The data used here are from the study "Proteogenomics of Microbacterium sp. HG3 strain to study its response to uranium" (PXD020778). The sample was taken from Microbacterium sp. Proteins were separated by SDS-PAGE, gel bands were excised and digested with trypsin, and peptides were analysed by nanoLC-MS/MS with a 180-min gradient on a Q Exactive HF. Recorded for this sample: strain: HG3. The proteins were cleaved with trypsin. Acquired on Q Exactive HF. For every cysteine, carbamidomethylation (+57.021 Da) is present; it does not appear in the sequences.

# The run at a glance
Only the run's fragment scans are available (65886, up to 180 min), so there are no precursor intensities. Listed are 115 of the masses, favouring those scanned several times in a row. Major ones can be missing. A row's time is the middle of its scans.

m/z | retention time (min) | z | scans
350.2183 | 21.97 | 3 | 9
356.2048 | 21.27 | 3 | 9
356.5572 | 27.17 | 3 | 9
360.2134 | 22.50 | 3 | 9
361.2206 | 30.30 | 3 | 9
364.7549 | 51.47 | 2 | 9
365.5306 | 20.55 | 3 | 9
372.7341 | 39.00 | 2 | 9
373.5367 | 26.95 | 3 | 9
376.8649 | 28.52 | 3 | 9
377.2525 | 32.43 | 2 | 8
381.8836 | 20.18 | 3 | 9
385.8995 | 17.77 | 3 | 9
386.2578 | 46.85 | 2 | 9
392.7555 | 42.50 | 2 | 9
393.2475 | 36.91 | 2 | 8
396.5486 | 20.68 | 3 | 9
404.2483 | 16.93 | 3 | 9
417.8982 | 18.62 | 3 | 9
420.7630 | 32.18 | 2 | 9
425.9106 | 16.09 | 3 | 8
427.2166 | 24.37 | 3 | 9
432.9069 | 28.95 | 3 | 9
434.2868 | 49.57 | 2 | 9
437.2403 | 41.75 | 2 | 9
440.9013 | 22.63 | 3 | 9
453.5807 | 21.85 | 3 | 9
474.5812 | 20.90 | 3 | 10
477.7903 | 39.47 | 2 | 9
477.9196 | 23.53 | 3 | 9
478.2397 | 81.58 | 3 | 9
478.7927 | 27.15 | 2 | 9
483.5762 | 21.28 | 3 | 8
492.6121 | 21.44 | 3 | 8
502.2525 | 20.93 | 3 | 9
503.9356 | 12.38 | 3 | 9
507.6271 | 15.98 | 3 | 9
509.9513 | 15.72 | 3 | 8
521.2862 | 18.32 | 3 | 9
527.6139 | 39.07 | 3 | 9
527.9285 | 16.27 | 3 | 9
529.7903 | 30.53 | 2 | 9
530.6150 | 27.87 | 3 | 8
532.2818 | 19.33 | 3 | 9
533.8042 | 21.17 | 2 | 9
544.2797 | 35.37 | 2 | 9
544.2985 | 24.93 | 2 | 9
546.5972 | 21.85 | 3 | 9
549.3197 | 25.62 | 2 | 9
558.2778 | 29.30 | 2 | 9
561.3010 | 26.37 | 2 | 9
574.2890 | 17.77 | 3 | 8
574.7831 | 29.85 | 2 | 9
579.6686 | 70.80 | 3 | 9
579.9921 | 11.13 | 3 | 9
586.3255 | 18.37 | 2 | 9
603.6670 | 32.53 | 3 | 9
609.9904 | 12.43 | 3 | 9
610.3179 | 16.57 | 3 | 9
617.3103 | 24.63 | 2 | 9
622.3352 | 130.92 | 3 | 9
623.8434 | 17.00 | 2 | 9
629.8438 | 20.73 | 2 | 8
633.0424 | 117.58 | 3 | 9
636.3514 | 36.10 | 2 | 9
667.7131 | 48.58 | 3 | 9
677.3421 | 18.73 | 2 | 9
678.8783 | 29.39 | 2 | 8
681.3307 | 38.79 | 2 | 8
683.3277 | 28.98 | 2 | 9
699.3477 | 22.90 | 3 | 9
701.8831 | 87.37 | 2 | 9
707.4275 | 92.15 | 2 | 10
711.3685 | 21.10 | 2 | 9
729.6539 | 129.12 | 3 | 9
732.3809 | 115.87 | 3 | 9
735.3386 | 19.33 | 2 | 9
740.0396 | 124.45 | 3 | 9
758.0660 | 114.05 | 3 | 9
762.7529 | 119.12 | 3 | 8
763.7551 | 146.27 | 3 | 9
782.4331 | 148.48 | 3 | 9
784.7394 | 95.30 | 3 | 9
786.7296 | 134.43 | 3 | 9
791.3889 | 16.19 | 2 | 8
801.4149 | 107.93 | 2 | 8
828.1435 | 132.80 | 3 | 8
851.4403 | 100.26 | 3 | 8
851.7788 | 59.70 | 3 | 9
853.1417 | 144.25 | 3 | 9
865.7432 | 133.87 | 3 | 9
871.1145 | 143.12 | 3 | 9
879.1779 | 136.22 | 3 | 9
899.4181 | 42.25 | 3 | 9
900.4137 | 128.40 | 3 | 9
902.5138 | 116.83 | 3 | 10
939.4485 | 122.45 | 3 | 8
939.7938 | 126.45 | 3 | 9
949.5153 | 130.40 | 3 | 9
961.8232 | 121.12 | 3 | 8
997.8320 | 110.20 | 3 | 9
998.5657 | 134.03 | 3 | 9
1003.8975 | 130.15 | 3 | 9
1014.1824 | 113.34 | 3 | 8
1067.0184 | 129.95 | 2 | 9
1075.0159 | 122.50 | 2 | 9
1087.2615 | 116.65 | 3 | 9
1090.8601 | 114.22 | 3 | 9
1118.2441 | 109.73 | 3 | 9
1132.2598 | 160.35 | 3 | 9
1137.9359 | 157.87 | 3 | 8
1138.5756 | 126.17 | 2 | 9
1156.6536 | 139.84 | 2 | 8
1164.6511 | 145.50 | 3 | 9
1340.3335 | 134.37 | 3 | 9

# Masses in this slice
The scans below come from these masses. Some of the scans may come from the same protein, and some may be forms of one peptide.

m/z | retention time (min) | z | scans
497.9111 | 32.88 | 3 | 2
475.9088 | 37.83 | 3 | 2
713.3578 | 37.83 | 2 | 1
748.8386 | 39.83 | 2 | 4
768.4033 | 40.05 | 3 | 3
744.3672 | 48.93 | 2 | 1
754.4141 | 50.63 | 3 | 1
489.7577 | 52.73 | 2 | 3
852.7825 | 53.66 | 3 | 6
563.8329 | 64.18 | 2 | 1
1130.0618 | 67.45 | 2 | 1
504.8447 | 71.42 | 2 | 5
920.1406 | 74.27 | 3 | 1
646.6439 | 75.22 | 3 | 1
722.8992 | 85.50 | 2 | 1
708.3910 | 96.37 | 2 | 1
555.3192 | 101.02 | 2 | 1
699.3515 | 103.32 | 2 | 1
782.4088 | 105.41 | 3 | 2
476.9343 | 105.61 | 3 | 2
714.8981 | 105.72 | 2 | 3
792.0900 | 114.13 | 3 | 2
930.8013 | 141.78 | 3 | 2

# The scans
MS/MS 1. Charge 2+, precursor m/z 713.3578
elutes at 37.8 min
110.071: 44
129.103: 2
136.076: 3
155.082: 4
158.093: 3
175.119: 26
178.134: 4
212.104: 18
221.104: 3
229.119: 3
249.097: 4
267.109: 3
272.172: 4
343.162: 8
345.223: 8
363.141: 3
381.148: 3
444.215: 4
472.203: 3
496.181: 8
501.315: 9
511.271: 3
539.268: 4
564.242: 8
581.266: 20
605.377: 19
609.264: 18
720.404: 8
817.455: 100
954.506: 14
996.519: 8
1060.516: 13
Assignment: IDNEHPDFIAVR
Posterior probability: 0.99
Competing matches: none
Peak annotations: 175.119 = y1, 345.223 = y3, 605.377 = y5, 720.404 = y6, 817.455 = y7, 954.506 = y8, 229.119 = b2, 343.162 = b3, 472.203 = b4, 609.264 = b5, 158.093 = y1-NH3, 581.266 = a5, 249.097 = int. EH-H2O, 267.109 = int. EH, 496.181 = int. DNEH, 110.071 = H immonium

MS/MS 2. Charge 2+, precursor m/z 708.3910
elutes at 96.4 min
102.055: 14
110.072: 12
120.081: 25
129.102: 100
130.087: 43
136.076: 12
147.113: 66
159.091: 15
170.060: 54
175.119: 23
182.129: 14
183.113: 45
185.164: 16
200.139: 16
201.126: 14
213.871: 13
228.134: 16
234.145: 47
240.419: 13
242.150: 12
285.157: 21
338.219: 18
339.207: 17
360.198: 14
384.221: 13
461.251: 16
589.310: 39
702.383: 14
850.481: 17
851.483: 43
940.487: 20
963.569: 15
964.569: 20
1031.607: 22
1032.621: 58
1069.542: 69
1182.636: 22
Assignment: (pyro)-QWYRPLIELSK
Posterior probability: 0.90
Competing matches: none
Peak annotations: 147.113 = y1, 234.145 = y2, 940.487 = b7, 1069.542 = b8, 1182.636 = b9, 129.102 = y1-H2O, 130.087 = y1-NH3, 102.055 = E immonium, 136.076 = Y immonium, 159.091 = W immonium

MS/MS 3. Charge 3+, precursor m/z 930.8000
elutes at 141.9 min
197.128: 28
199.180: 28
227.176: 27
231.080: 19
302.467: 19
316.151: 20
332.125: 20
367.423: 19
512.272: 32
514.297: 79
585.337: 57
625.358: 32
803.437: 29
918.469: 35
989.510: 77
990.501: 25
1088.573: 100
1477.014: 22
Assignment: PVTDVITDADNLTM(ox)TVVADFAAPIER
Posterior probability: 0.90
Competing matches: none
Peak annotations: 514.297 = y4, 585.337 = y5, 803.437 = y7, 918.469 = y8, 989.510 = y9, 1088.573 = y10, 197.128 = b2, 512.272 = b5, 625.358 = b6, 316.151 = int. VTD

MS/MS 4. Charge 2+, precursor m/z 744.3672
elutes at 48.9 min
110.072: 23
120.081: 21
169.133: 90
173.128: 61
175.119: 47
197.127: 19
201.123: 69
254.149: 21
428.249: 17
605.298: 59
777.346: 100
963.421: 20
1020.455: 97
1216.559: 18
Assignment: SIAPVGWGDGGGGTTR
Posterior probability: 0.90
Competing matches: none
Protein: Glycosyl hydrolase-related protein (NMQ05_16740, A0ACD4B5R0, Microbacterium maritypicum)
Peak annotations: 175.119 = y1, 605.298 = y7, 777.346 = y9, 963.421 = y10, 1020.455 = y11, 1216.559 = y13, 201.123 = b2, 254.149 = b3-H2O, 173.128 = a2, 169.133 = int. PV-CO, 197.127 = int. PV

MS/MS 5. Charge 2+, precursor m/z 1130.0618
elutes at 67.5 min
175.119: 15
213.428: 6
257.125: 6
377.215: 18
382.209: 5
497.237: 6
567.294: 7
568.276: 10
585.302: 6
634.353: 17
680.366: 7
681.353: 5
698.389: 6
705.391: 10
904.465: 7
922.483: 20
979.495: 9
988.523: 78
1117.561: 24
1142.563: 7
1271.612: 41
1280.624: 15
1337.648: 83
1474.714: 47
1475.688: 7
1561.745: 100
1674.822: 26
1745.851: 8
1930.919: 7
Assignment: GTGIANAISHGYEPWAGSITTR
Posterior probability: 0.99
Competing matches: none
Protein: Translational GTPase TypA (typA, A0ACD4B2Q7, Microbacterium maritypicum)
Peak annotations: 175.119 = y1, 377.215 = y3, 634.353 = y6, 705.391 = y7, 988.523 = y9, 1117.561 = y10, 1280.624 = y11, 1337.648 = y12, 1474.714 = y13, 1561.745 = y14, 1674.822 = y15, 1745.851 = y16, 1930.919 = y18, 585.302 = b7, 698.389 = b8, 922.483 = b10, 979.495 = b11, 1142.563 = b12, 1271.612 = b13, 382.209 = b5-H2O, 497.237 = b6-NH3, 567.294 = b7-H2O, 568.276 = b7-NH3, 680.366 = b8-H2O, 681.353 = b8-NH3, 904.465 = b10-H2O, 257.125 = int. ANA

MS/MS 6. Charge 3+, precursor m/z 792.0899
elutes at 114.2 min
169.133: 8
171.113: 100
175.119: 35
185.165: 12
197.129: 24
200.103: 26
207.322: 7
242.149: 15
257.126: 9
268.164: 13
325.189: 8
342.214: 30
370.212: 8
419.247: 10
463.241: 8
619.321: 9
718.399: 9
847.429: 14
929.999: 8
Assignment: GLAGAFNSQILREGLEVAELMR
Posterior probability: 0.90
Competing matches: none
Peak annotations: 175.119 = y1, 419.247 = y3, 619.321 = y5, 718.399 = y6, 847.429 = y7, 171.113 = b2, 242.149 = b3, 370.212 = b5, 342.214 = a5, 200.103 = int. AGA

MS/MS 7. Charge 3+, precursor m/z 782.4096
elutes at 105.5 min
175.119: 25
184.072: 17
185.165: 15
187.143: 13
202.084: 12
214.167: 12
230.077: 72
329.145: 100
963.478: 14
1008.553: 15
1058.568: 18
Assignment: NDVIAMTAAMLRPTGLAPFAER
Posterior probability: 0.60
Competing matches: none
Peak annotations: 175.119 = y1, 1058.568 = y10, 230.077 = b2, 329.145 = b3, 202.084 = a2

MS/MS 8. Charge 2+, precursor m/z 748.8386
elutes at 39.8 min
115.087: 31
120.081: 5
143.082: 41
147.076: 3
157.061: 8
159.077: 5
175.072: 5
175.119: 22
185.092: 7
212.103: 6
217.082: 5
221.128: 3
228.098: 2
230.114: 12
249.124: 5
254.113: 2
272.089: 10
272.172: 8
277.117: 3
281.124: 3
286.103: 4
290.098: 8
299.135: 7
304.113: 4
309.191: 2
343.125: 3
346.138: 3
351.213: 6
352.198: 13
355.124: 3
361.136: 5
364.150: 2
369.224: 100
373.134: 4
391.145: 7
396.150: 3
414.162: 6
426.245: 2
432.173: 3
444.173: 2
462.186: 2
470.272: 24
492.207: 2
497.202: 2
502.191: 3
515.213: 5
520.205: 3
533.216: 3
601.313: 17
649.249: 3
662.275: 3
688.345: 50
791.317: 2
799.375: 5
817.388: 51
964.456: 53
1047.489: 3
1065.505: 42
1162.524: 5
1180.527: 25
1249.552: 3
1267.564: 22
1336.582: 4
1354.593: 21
Assignment: AASSDTFESMTPPR
Posterior probability: 0.99
Competing matches: none
Protein: Translational GTPase TypA (typA, A0ACD4B2Q7, Microbacterium maritypicum)
Peak annotations: 175.119 = y1, 272.172 = y2, 369.224 = y3, 470.272 = y4, 601.313 = y5, 688.345 = y6, 817.388 = y7, 964.456 = y8, 1065.505 = y9, 1180.527 = y10, 1267.564 = y11, 1354.593 = y12, 143.082 = b2, 230.114 = b3, 432.173 = b5, 533.216 = b6, 351.213 = y3-H2O, 352.198 = y3-NH3, 799.375 = y7-H2O, 1047.489 = y9-H2O, 1162.524 = y10-H2O, 1249.552 = y11-H2O, 1336.582 = y12-H2O, 212.103 = b3-H2O, 299.135 = b4-H2O, 414.162 = b5-H2O, 515.213 = b6-H2O, 662.275 = b7-H2O, 791.317 = b8-H2O, 115.087 = a2, 147.076 = int. SS-CO, 157.061 = int. SS-H2O, 159.077 = int. AS, 175.072 = int. SS, 217.082 = int. DT, 221.128 = int. TF-CO, 249.124 = int. TF, 272.089 = int. SSD-H2O, 277.117 = int. FE, 286.103 = int. SDT-H2O, 290.098 = int. SSD, 304.113 = int. SDT, 346.138 = int. DTF-H2O, 361.136 = int. ASSD, 364.150 = int. DTF, 391.145 = int. SSDT, 120.081 = F immonium

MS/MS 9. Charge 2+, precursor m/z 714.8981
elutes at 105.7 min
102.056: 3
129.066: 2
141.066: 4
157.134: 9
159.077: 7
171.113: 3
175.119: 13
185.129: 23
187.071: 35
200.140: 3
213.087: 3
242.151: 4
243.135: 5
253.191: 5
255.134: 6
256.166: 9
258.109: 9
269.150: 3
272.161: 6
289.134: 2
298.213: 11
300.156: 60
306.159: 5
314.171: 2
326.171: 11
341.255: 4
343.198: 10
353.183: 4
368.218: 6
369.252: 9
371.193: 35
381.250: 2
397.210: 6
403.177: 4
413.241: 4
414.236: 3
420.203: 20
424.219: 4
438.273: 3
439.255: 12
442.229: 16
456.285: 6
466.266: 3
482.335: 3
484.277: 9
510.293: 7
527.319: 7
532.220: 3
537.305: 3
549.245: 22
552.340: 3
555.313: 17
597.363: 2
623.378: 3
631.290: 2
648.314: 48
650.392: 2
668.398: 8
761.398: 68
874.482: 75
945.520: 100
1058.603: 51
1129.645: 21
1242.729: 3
Assignment: GELALAILVENMR
Posterior probability: 0.99
Competing matches: none
Protein: Translational GTPase TypA (typA, A0ACD4B2Q7, Microbacterium maritypicum)
Peak annotations: 175.119 = y1, 306.159 = y2, 420.203 = y3, 549.245 = y4, 648.314 = y5, 761.398 = y6, 874.482 = y7, 945.520 = y8, 1058.603 = y9, 1129.645 = y10, 1242.729 = y11, 187.071 = b2, 300.156 = b3, 371.193 = b4, 484.277 = b5, 555.313 = b6, 668.398 = b7, 289.134 = y2-NH3, 403.177 = y3-NH3, 532.220 = y4-NH3, 631.290 = y5-NH3, 353.183 = b4-H2O, 466.266 = b5-H2O, 537.305 = b6-H2O, 650.392 = b7-H2O, 159.077 = a2, 272.161 = a3, 343.198 = a4, 456.285 = a5, 527.319 = a6, 157.134 = int. LA-CO, 185.129 = int. LA, 243.135 = int. EL, 256.166 = int. ALA, 298.213 = int. LAL, 314.171 = int. ELA, 369.252 = int. LALA, 102.056 = E immonium

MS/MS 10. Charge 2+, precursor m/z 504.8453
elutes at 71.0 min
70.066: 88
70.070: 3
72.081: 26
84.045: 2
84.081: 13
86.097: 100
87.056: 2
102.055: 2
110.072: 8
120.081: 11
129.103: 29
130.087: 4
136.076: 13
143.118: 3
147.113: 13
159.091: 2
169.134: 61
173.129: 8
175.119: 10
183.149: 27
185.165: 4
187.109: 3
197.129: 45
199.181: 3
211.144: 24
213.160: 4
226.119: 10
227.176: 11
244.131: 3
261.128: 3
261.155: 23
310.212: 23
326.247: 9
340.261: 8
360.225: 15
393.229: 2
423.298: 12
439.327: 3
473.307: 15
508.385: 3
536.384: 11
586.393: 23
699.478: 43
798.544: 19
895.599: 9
Assignment: LPVILLVNK
Posterior probability: 0.99
Competing matches: none
Protein: Translational GTPase TypA (typA, A0ACD4B2Q7, Microbacterium maritypicum)
Peak annotations: 147.113 = y1, 261.155 = y2, 360.225 = y3, 473.307 = y4, 586.393 = y5, 699.478 = y6, 798.544 = y7, 895.599 = y8, 211.144 = b2, 310.212 = b3, 423.298 = b4, 536.384 = b5, 129.103 = y1-H2O, 130.087 = y1-NH3, 244.131 = y2-NH3, 183.149 = a2, 508.385 = a5, 169.134 = int. PV-CO, 185.165 = int. VI-CO, 197.129 = int. PV, 199.181 = int. IL-CO, 213.160 = int. VI, 227.176 = int. IL, 326.247 = int. VIL, 340.261 = int. ILL, 439.327 = int. VILL, 70.066 = P immonium, 72.081 = V immonium, 84.081 = K-NH3 immonium, 86.097 = L/I immonium, 87.056 = N immonium

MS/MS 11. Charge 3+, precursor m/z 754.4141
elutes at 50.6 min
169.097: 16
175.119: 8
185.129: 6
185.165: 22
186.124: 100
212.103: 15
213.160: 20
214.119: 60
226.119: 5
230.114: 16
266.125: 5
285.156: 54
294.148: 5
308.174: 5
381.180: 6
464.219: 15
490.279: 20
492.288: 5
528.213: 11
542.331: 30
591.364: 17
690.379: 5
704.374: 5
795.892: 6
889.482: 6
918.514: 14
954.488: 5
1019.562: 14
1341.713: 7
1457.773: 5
Assignment: NVAIVAHVDHGKTTLVDAMLR at M+1
Posterior probability: 0.90
Competing matches: none
Protein: Translational GTPase TypA (typA, A0ACD4B2Q7, Microbacterium maritypicum)
Peak annotations: 175.119 = y1, 490.279 = y4, 704.374 = y6, 918.514 = y8, 1019.562 = y9, 1341.713 = y12, 214.119 = b2, 285.156 = b3, 294.148 = y5-H2O 2+, 186.124 = a2, 185.129 = int. AI, 185.165 = int. IV-CO, 213.160 = int. IV, 308.174 = int. VAH

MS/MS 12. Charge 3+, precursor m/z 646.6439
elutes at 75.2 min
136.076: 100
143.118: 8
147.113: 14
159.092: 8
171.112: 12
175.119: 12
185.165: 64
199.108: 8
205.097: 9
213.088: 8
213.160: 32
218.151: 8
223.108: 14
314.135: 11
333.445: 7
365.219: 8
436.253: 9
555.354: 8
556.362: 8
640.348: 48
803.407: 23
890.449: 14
Assignment: IVETYPTDESYGFAFAK
Posterior probability: 0.99
Competing matches: none
Protein: Basic amino acid ABC transporter substrate-binding protein (F6W70_13265, A0AAD3X2S9, Microbacterium maritypicum)
Peak annotations: 147.113 = y1, 218.151 = y2, 365.219 = y3, 436.253 = y4, 640.348 = y6, 803.407 = y7, 890.449 = y8, 213.160 = b2, 185.165 = a2, 171.112 = int. PT-CO, 199.108 = int. PT, 205.097 = int. GF, 314.135 = int. PTD, 136.076 = Y immonium

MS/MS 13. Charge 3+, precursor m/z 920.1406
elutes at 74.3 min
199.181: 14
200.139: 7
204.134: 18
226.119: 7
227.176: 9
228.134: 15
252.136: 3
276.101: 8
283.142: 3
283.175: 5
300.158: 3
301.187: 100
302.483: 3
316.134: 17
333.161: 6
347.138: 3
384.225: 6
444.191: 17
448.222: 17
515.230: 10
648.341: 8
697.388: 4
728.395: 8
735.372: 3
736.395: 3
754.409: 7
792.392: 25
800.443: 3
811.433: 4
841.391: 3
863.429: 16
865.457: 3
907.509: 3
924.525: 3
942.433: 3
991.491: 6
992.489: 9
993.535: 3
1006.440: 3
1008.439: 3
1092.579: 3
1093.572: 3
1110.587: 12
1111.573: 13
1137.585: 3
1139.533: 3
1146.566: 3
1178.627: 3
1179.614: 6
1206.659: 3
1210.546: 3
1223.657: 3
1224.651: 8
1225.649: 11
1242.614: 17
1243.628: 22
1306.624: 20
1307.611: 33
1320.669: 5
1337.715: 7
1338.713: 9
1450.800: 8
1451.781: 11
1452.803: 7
Assignment: LLASGPQAGFGEINLPAMQAGSSIM(ox)PGK
Posterior probability: 0.90
Competing matches: none
Peak annotations: 204.134 = y2, 301.187 = y3, 448.222 = y4, 648.341 = y6, 735.372 = y7, 792.392 = y8, 863.429 = y9, 991.491 = y10, 227.176 = b2, 283.175 = y3-H2O, 384.225 = y4-CH4SO, 728.395 = y8-CH4SO, 199.181 = a2, 283.142 = int. GPQ, 300.158 = int. GEI

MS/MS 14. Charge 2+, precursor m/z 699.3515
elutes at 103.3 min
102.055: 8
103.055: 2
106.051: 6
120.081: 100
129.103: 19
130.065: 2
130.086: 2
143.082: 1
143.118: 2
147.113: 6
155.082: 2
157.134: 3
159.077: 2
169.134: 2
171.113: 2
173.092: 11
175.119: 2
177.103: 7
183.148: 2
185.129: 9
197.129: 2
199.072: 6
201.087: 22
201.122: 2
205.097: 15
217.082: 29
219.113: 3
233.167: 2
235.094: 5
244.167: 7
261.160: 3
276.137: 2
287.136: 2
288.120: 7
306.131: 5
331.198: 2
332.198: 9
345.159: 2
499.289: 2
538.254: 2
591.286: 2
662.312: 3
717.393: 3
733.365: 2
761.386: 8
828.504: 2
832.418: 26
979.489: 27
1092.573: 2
Assignment: DFKEAAVAFLAES
Posterior probability: 0.99
Competing matches: none
Peak annotations: 106.051 = y1, 235.094 = y2, 306.131 = y3, 591.286 = b5, 662.312 = b6, 761.386 = b7, 832.418 = b8, 979.489 = b9, 1092.573 = b10, 217.082 = y2-H2O, 288.120 = y3-H2O, 143.082 = int. AA, 143.118 = int. AV-CO, 157.134 = int. LA-CO, 171.113 = int. AV, 173.092 = int. EA-CO, 185.129 = int. LA, 201.087 = int. EA, 219.113 = int. AF, 233.167 = int. FL-CO, 261.160 = int. FL, 332.198 = int. AFL, 102.055 = E immonium, 120.081 = F immonium

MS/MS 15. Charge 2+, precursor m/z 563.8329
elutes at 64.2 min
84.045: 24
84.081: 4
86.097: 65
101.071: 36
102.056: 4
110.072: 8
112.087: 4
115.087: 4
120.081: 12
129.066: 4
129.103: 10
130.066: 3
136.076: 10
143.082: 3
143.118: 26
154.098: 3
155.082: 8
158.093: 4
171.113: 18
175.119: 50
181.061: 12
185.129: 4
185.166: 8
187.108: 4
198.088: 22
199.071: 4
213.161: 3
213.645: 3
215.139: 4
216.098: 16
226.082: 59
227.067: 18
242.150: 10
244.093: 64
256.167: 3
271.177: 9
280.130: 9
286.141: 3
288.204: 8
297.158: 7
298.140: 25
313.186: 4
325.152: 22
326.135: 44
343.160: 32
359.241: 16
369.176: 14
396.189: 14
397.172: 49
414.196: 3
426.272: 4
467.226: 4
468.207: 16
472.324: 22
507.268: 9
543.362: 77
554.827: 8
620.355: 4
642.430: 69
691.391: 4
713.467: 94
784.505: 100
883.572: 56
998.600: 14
Assignment: QDVAAVALALR
Posterior probability: 0.99
Competing matches: none
Protein: Dehydrogenase (NMQ05_15675, A0ACD4B4B5, Microbacterium maritypicum)
Peak annotations: 175.119 = y1, 288.204 = y2, 359.241 = y3, 472.324 = y4, 543.362 = y5, 642.430 = y6, 713.467 = y7, 784.505 = y8, 883.572 = y9, 998.600 = y10, 244.093 = b2, 343.160 = b3, 414.196 = b4, 158.093 = y1-NH3, 271.177 = y2-NH3, 226.082 = b2-H2O, 227.067 = b2-NH3, 325.152 = b3-H2O, 326.135 = b3-NH3, 396.189 = b4-H2O, 397.172 = b4-NH3, 467.226 = b5-H2O, 468.207 = b5-NH3, 101.071 = a1, 216.098 = a2, 554.827 = precursor-H2O 2+, 115.087 = int. AA-CO, 143.082 = int. AA, 143.118 = int. VA-CO, 171.113 = int. VA, 185.129 = int. AL, 242.150 = int. VAA, 256.167 = int. ALA, 286.141 = int. DVA, 313.186 = int. AAVA, 84.045 = Q-NH3 immonium, 86.097 = L/I immonium, 112.087 = R-NH3 immonium

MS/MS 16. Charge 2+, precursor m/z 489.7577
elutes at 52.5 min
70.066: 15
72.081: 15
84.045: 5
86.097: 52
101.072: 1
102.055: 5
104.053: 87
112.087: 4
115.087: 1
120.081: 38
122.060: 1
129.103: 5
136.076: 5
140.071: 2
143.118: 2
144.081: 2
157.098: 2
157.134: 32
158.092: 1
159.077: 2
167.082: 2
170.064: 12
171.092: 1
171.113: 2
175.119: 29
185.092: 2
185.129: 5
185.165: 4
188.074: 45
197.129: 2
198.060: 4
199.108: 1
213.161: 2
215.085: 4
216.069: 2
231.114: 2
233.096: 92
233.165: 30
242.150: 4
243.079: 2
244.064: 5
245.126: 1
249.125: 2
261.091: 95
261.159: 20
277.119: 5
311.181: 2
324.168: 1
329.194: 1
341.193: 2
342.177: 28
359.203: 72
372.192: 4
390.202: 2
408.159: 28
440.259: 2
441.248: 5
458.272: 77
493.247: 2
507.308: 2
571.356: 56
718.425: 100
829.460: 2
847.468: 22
Assignment: MEFIVPSR
Posterior probability: 0.99
Competing matches: none
Protein: Translational GTPase TypA (typA, A0ACD4B2Q7, Microbacterium maritypicum)
Peak annotations: 175.119 = y1, 359.203 = y3, 458.272 = y4, 571.356 = y5, 718.425 = y6, 847.468 = y7, 261.091 = b2, 408.159 = b3, 158.092 = y1-NH3, 245.126 = y2-NH3, 341.193 = y3-H2O, 342.177 = y3-NH3, 440.259 = y4-H2O, 441.248 = y4-NH3, 829.460 = y7-H2O, 243.079 = b2-H2O, 233.096 = a2, 157.098 = int. PS-CO, 167.082 = int. PS-H2O, 185.092 = int. PS, 185.165 = int. IV-CO, 197.129 = int. VP, 213.161 = int. IV, 233.165 = int. FI-CO, 249.125 = int. EF-CO, 261.159 = int. FI, 277.119 = int. EF, 372.192 = int. EFI-H2O, 390.202 = int. EFI, 70.066 = P immonium, 72.081 = V immonium, 84.045 = E-H2O immonium, 86.097 = L/I immonium, 102.055 = E immonium, 104.053 = M immonium, 112.087 = R-NH3 immonium, 120.081 = F immonium

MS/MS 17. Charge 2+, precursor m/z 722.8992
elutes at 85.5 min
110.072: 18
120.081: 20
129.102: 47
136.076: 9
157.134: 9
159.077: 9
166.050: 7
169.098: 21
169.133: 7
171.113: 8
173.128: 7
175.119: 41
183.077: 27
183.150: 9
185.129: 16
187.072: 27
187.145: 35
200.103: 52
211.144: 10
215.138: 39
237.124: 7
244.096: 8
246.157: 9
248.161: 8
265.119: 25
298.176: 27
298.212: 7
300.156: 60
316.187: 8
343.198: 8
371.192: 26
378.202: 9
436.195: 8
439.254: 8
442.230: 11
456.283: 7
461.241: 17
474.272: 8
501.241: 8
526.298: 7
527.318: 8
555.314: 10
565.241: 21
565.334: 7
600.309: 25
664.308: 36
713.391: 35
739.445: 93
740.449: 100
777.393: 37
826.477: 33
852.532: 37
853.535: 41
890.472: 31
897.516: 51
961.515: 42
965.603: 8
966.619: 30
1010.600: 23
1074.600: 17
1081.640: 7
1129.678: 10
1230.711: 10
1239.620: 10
Relative to scan 9, this peptide measures about 16.00 Da heavier. Recurring here: scan 9's b2, b3, b4, b6 and y1. Moved by the same mass: scan 9's y3 to 436.195, y4 to 565.241, y5 to 664.308, y6 to 777.393, y7 to 890.472.
Assignment: GELALAILVENM(ox)R
Posterior probability: 0.90
Competing matches: none
Protein: Translational GTPase TypA (typA, A0ACD4B2Q7, Microbacterium maritypicum)
Peak annotations: 175.119 = y1, 436.195 = y3, 565.241 = y4, 664.308 = y5, 777.393 = y6, 890.472 = y7, 961.515 = y8, 1074.600 = y9, 187.072 = b2, 300.156 = b3, 371.192 = b4, 555.314 = b6, 501.241 = y4-CH4SO, 600.309 = y5-CH4SO, 713.391 = y6-CH4SO, 826.477 = y7-CH4SO, 897.516 = y8-CH4SO, 1010.600 = y9-CH4SO, 1081.640 = y10-CH4SO, 159.077 = a2, 343.198 = a4, 527.318 = a6, 298.212 = int. LAL

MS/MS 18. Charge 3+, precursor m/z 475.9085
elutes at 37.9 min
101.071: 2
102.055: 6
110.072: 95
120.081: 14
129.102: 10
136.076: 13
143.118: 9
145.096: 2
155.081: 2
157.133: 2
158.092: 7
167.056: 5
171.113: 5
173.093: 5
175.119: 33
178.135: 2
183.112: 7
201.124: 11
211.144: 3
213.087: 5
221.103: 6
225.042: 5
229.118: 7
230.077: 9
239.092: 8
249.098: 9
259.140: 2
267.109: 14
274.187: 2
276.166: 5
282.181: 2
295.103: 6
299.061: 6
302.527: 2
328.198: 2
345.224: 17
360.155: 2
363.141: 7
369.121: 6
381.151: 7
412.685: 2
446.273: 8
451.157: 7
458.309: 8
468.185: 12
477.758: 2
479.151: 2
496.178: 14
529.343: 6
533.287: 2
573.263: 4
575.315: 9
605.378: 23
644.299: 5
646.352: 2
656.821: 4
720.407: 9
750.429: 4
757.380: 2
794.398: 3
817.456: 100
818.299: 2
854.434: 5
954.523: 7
Same neutral mass as scan 1, at another charge and at about the same time. Recurring here: that scan's b2, y1, y3, y5, y6, y7 and y8.
Assignment: IDNEHPDFIAVR
Posterior probability: 0.99
Competing matches: none
Peak annotations: 175.119 = y1, 274.187 = y2, 345.224 = y3, 458.309 = y4, 605.378 = y5, 720.407 = y6, 817.456 = y7, 954.523 = y8, 477.758 = y8 2+, 656.821 = y11 2+, 229.118 = b2, 158.092 = y1-NH3, 328.198 = y3-NH3, 201.124 = a2, 143.118 = int. AV-CO, 171.113 = int. AV, 213.087 = int. PD, 230.077 = int. DN, 249.098 = int. EH-H2O, 267.109 = int. EH, 360.155 = int. PDF, 363.141 = int. NEH-H2O, 381.151 = int. NEH, 496.178 = int. DNEH, 102.055 = E immonium, 110.072 = H immonium, 120.081 = F immonium

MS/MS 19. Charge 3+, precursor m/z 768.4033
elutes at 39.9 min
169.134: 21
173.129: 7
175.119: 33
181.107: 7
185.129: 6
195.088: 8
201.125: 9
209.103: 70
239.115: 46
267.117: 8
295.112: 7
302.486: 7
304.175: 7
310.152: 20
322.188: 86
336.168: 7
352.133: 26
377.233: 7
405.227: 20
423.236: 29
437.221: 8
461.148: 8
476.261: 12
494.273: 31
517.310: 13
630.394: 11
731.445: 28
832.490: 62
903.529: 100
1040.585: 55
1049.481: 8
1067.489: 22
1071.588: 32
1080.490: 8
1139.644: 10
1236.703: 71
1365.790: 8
Assignment: IAHTAIDGCGAPVHATTLTGLAR
Posterior probability: 0.99
Competing matches: none
Peak annotations: 175.119 = y1, 517.310 = y5, 630.394 = y6, 731.445 = y7, 832.490 = y8, 903.529 = y9, 1040.585 = y10, 1236.703 = y12, 185.129 = b2, 322.188 = b3, 423.236 = b4, 494.273 = b5, 1067.489 = b11, 304.175 = b3-H2O, 405.227 = b4-H2O, 476.261 = b5-H2O, 1049.481 = b11-H2O, 181.107 = int. AH-CO, 209.103 = int. AH, 239.115 = int. HT, 310.152 = int. AHT

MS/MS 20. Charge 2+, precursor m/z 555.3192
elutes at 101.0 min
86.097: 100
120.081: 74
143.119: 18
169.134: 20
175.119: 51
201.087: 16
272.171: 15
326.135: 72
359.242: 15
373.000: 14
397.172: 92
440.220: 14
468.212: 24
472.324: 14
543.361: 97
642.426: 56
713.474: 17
Relative to scan 15, the neutral mass is about 17.03 Da lighter. Shared peaks include that scan's y1, y3, y4, y5, y6 and y7. Shifted by that mass: that scan's b3 to 326.135, b4 to 397.172.
Assignment: (pyro)-QDVAAVALALR
Posterior probability: 0.99
Competing matches: none
Protein: Dehydrogenase (NMQ05_15675, A0ACD4B4B5, Microbacterium maritypicum)
Peak annotations: 175.119 = y1, 359.242 = y3, 472.324 = y4, 543.361 = y5, 642.426 = y6, 713.474 = y7, 326.135 = b3, 397.172 = b4, 468.212 = b5, 86.097 = L/I immonium

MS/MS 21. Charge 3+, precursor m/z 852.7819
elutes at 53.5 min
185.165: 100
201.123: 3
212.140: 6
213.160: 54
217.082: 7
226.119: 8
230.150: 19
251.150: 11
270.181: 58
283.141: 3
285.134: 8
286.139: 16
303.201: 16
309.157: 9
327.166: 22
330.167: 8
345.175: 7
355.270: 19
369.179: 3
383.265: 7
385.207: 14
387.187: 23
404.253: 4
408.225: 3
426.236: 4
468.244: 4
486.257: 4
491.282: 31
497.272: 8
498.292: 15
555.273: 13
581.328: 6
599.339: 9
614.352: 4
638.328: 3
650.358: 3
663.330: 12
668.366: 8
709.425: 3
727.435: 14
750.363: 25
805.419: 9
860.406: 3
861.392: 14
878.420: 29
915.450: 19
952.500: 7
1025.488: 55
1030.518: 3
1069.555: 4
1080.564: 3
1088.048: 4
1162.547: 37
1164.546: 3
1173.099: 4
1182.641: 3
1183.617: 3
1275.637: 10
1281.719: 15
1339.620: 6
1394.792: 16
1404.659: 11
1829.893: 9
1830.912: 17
Assignment: IVGLDTKPGATVEIHFQSGDSTGVK
Posterior probability: 0.99
Competing matches: none
Peak annotations: 303.201 = y3, 404.253 = y4, 491.282 = y5, 663.330 = y7, 750.363 = y8, 878.420 = y9, 1025.488 = y10, 1162.547 = y11, 1275.637 = y12, 1829.893 = y18, 915.450 = y18 2+, 213.160 = b2, 270.181 = b3, 383.265 = b4, 498.292 = b5, 599.339 = b6, 727.435 = b7, 1394.792 = b14, 860.406 = y9-H2O, 861.392 = y9-NH3, 581.328 = b6-H2O, 709.425 = b7-H2O, 185.165 = a2, 355.270 = a4, 201.123 = int. TV, 212.140 = int. TK-H2O, 217.082 = int. DT, 226.119 = int. PGA, 230.150 = int. TK, 251.150 = int. IH, 285.134 = int. HF, 286.139 = int. GLD, 327.166 = int. PGAT, 330.167 = int. LDT, 345.175 = int. DTK, 385.207 = int. VGLD, 387.187 = int. GLDT, 426.236 = int. PGATV, 555.273 = int. PGATVE, 1830.912 = y18 13C

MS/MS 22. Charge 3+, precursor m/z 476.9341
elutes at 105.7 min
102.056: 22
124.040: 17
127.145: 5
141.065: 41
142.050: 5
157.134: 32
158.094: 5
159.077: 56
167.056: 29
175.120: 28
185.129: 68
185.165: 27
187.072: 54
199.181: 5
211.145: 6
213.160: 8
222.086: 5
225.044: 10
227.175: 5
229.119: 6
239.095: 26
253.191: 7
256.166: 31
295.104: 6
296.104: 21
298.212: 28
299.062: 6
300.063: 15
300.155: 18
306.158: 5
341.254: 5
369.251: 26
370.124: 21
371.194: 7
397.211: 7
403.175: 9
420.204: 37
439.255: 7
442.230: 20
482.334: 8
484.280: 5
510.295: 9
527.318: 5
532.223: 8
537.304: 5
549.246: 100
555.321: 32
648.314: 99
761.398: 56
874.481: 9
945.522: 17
The same neutral mass as scan 9, at another charge and at about the same time. Shared peaks include that scan's y1, y2, y3, y4, y5, y6, y7 and y8.
Assignment: GELALAILVENMR
Posterior probability: 0.99
Competing matches: none
Protein: Translational GTPase TypA (typA, A0ACD4B2Q7, Microbacterium maritypicum)
Peak annotations: 175.120 = y1, 306.158 = y2, 420.204 = y3, 549.246 = y4, 648.314 = y5, 761.398 = y6, 874.481 = y7, 945.522 = y8, 187.072 = b2, 300.155 = b3, 371.194 = b4, 484.280 = b5, 555.321 = b6, 158.094 = y1-NH3, 403.175 = y3-NH3, 532.223 = y4-NH3, 537.304 = b6-H2O, 159.077 = a2, 527.318 = a6, 157.134 = int. LA-CO, 185.129 = int. LA, 185.165 = int. LV-CO, 199.181 = int. IL-CO, 213.160 = int. LV, 227.175 = int. IL, 229.119 = int. VE, 256.166 = int. ALA, 298.212 = int. LAL, 369.251 = int. LALA, 102.056 = E immonium

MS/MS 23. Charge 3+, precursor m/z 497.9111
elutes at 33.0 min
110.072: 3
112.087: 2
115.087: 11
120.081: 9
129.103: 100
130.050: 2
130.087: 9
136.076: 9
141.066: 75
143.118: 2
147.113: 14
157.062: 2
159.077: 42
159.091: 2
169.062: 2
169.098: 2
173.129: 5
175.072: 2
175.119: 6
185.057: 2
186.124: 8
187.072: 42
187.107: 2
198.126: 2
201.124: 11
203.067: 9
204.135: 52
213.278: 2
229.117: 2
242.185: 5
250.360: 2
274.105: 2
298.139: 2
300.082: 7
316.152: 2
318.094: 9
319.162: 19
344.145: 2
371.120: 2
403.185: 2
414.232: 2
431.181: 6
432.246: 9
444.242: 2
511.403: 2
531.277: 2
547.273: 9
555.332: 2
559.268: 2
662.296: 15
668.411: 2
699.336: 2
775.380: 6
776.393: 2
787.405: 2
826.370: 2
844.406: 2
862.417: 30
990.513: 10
Assignment: ADSDIKSIDDLDGK
Posterior probability: 0.99
Competing matches: none
Protein: Basic amino acid ABC transporter substrate-binding protein (F6W70_13265, A0AAD3X2S9, Microbacterium maritypicum)
Peak annotations: 147.113 = y1, 204.135 = y2, 319.162 = y3, 432.246 = y4, 547.273 = y5, 662.296 = y6, 775.380 = y7, 862.417 = y8, 990.513 = y9, 187.072 = b2, 274.105 = b3, 129.103 = y1-H2O, 130.087 = y1-NH3, 186.124 = y2-H2O, 187.107 = y2-NH3, 414.232 = y4-H2O, 844.406 = y8-H2O, 169.062 = b2-H2O, 371.120 = b4-H2O, 699.336 = b7-H2O, 159.077 = a2, 173.129 = int. SI-CO, 175.072 = int. DS-CO, 185.057 = int. DS-H2O, 201.124 = int. SI, 203.067 = int. DS, 229.117 = int. DI, 242.185 = int. IK, 298.139 = int. SDI-H2O, 300.082 = int. DSD-H2O, 316.152 = int. SDI, 318.094 = int. DSD, 344.145 = int. IDD, 431.181 = int. DSDI

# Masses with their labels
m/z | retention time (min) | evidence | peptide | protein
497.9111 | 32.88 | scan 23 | ADSDIKSIDDLDGK | Basic amino acid ABC transporter substrate-binding protein (A0AAD3X2S9)
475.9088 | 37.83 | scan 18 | IDNEHPDFIAVR | -
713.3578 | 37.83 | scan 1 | IDNEHPDFIAVR | -
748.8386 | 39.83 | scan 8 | AASSDTFESMTPPR | typA
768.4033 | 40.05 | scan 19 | IAHTAIDGCGAPVHATTLTGLAR | -
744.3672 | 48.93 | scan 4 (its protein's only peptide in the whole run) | SIAPVGWGDGGGGTTR | Glycosyl hydrolase-related protein (A0ACD4B5R0) (rests on one peptide)
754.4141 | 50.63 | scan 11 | NVAIVAHVDHGKTTLVDAMLR at M+1 | typA
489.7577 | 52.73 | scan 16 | MEFIVPSR | typA
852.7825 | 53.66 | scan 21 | IVGLDTKPGATVEIHFQSGDSTGVK | -
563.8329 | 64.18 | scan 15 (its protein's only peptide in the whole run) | QDVAAVALALR | Dehydrogenase (A0ACD4B4B5) (rests on one peptide)
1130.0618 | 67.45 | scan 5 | GTGIANAISHGYEPWAGSITTR | typA
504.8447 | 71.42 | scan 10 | LPVILLVNK | typA
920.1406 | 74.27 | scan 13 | LLASGPQAGFGEINLPAMQAGSSIM(ox)PGK | -
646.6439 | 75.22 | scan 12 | IVETYPTDESYGFAFAK | Basic amino acid ABC transporter substrate-binding protein (A0AAD3X2S9)
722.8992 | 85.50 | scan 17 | GELALAILVENM(ox)R | typA
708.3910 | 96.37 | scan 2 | (pyro)-QWYRPLIELSK | -
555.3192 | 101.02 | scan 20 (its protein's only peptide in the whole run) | (pyro)-QDVAAVALALR | Dehydrogenase (A0ACD4B4B5) (rests on one peptide)
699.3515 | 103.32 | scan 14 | DFKEAAVAFLAES | -
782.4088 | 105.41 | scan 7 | NDVIAMTAAMLRPTGLAPFAER (uncertain) | -
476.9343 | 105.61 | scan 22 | GELALAILVENMR | typA
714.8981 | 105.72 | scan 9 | GELALAILVENMR | typA
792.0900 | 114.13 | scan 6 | GLAGAFNSQILREGLEVAELMR | -
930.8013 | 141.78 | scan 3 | PVTDVITDADNLTM(ox)TVVADFAAPIER | -

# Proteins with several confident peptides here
- Scans 5, 8, 9, 10, 11, 16, 17 and 22: 6 peptides of Translational GTPase TypA (typA, A0ACD4B2Q7, Microbacterium maritypicum). These scans cover residues 11-31, 132-140, 389-401, 466-473, 488-509 and 574-587 of its 637 residues.
- Scans 12 and 23: 2 peptides of Basic amino acid ABC transporter substrate-binding protein (F6W70_13265, A0AAD3X2S9, Microbacterium maritypicum). These scans cover residues 146-159 and 222-238 of its 272 residues.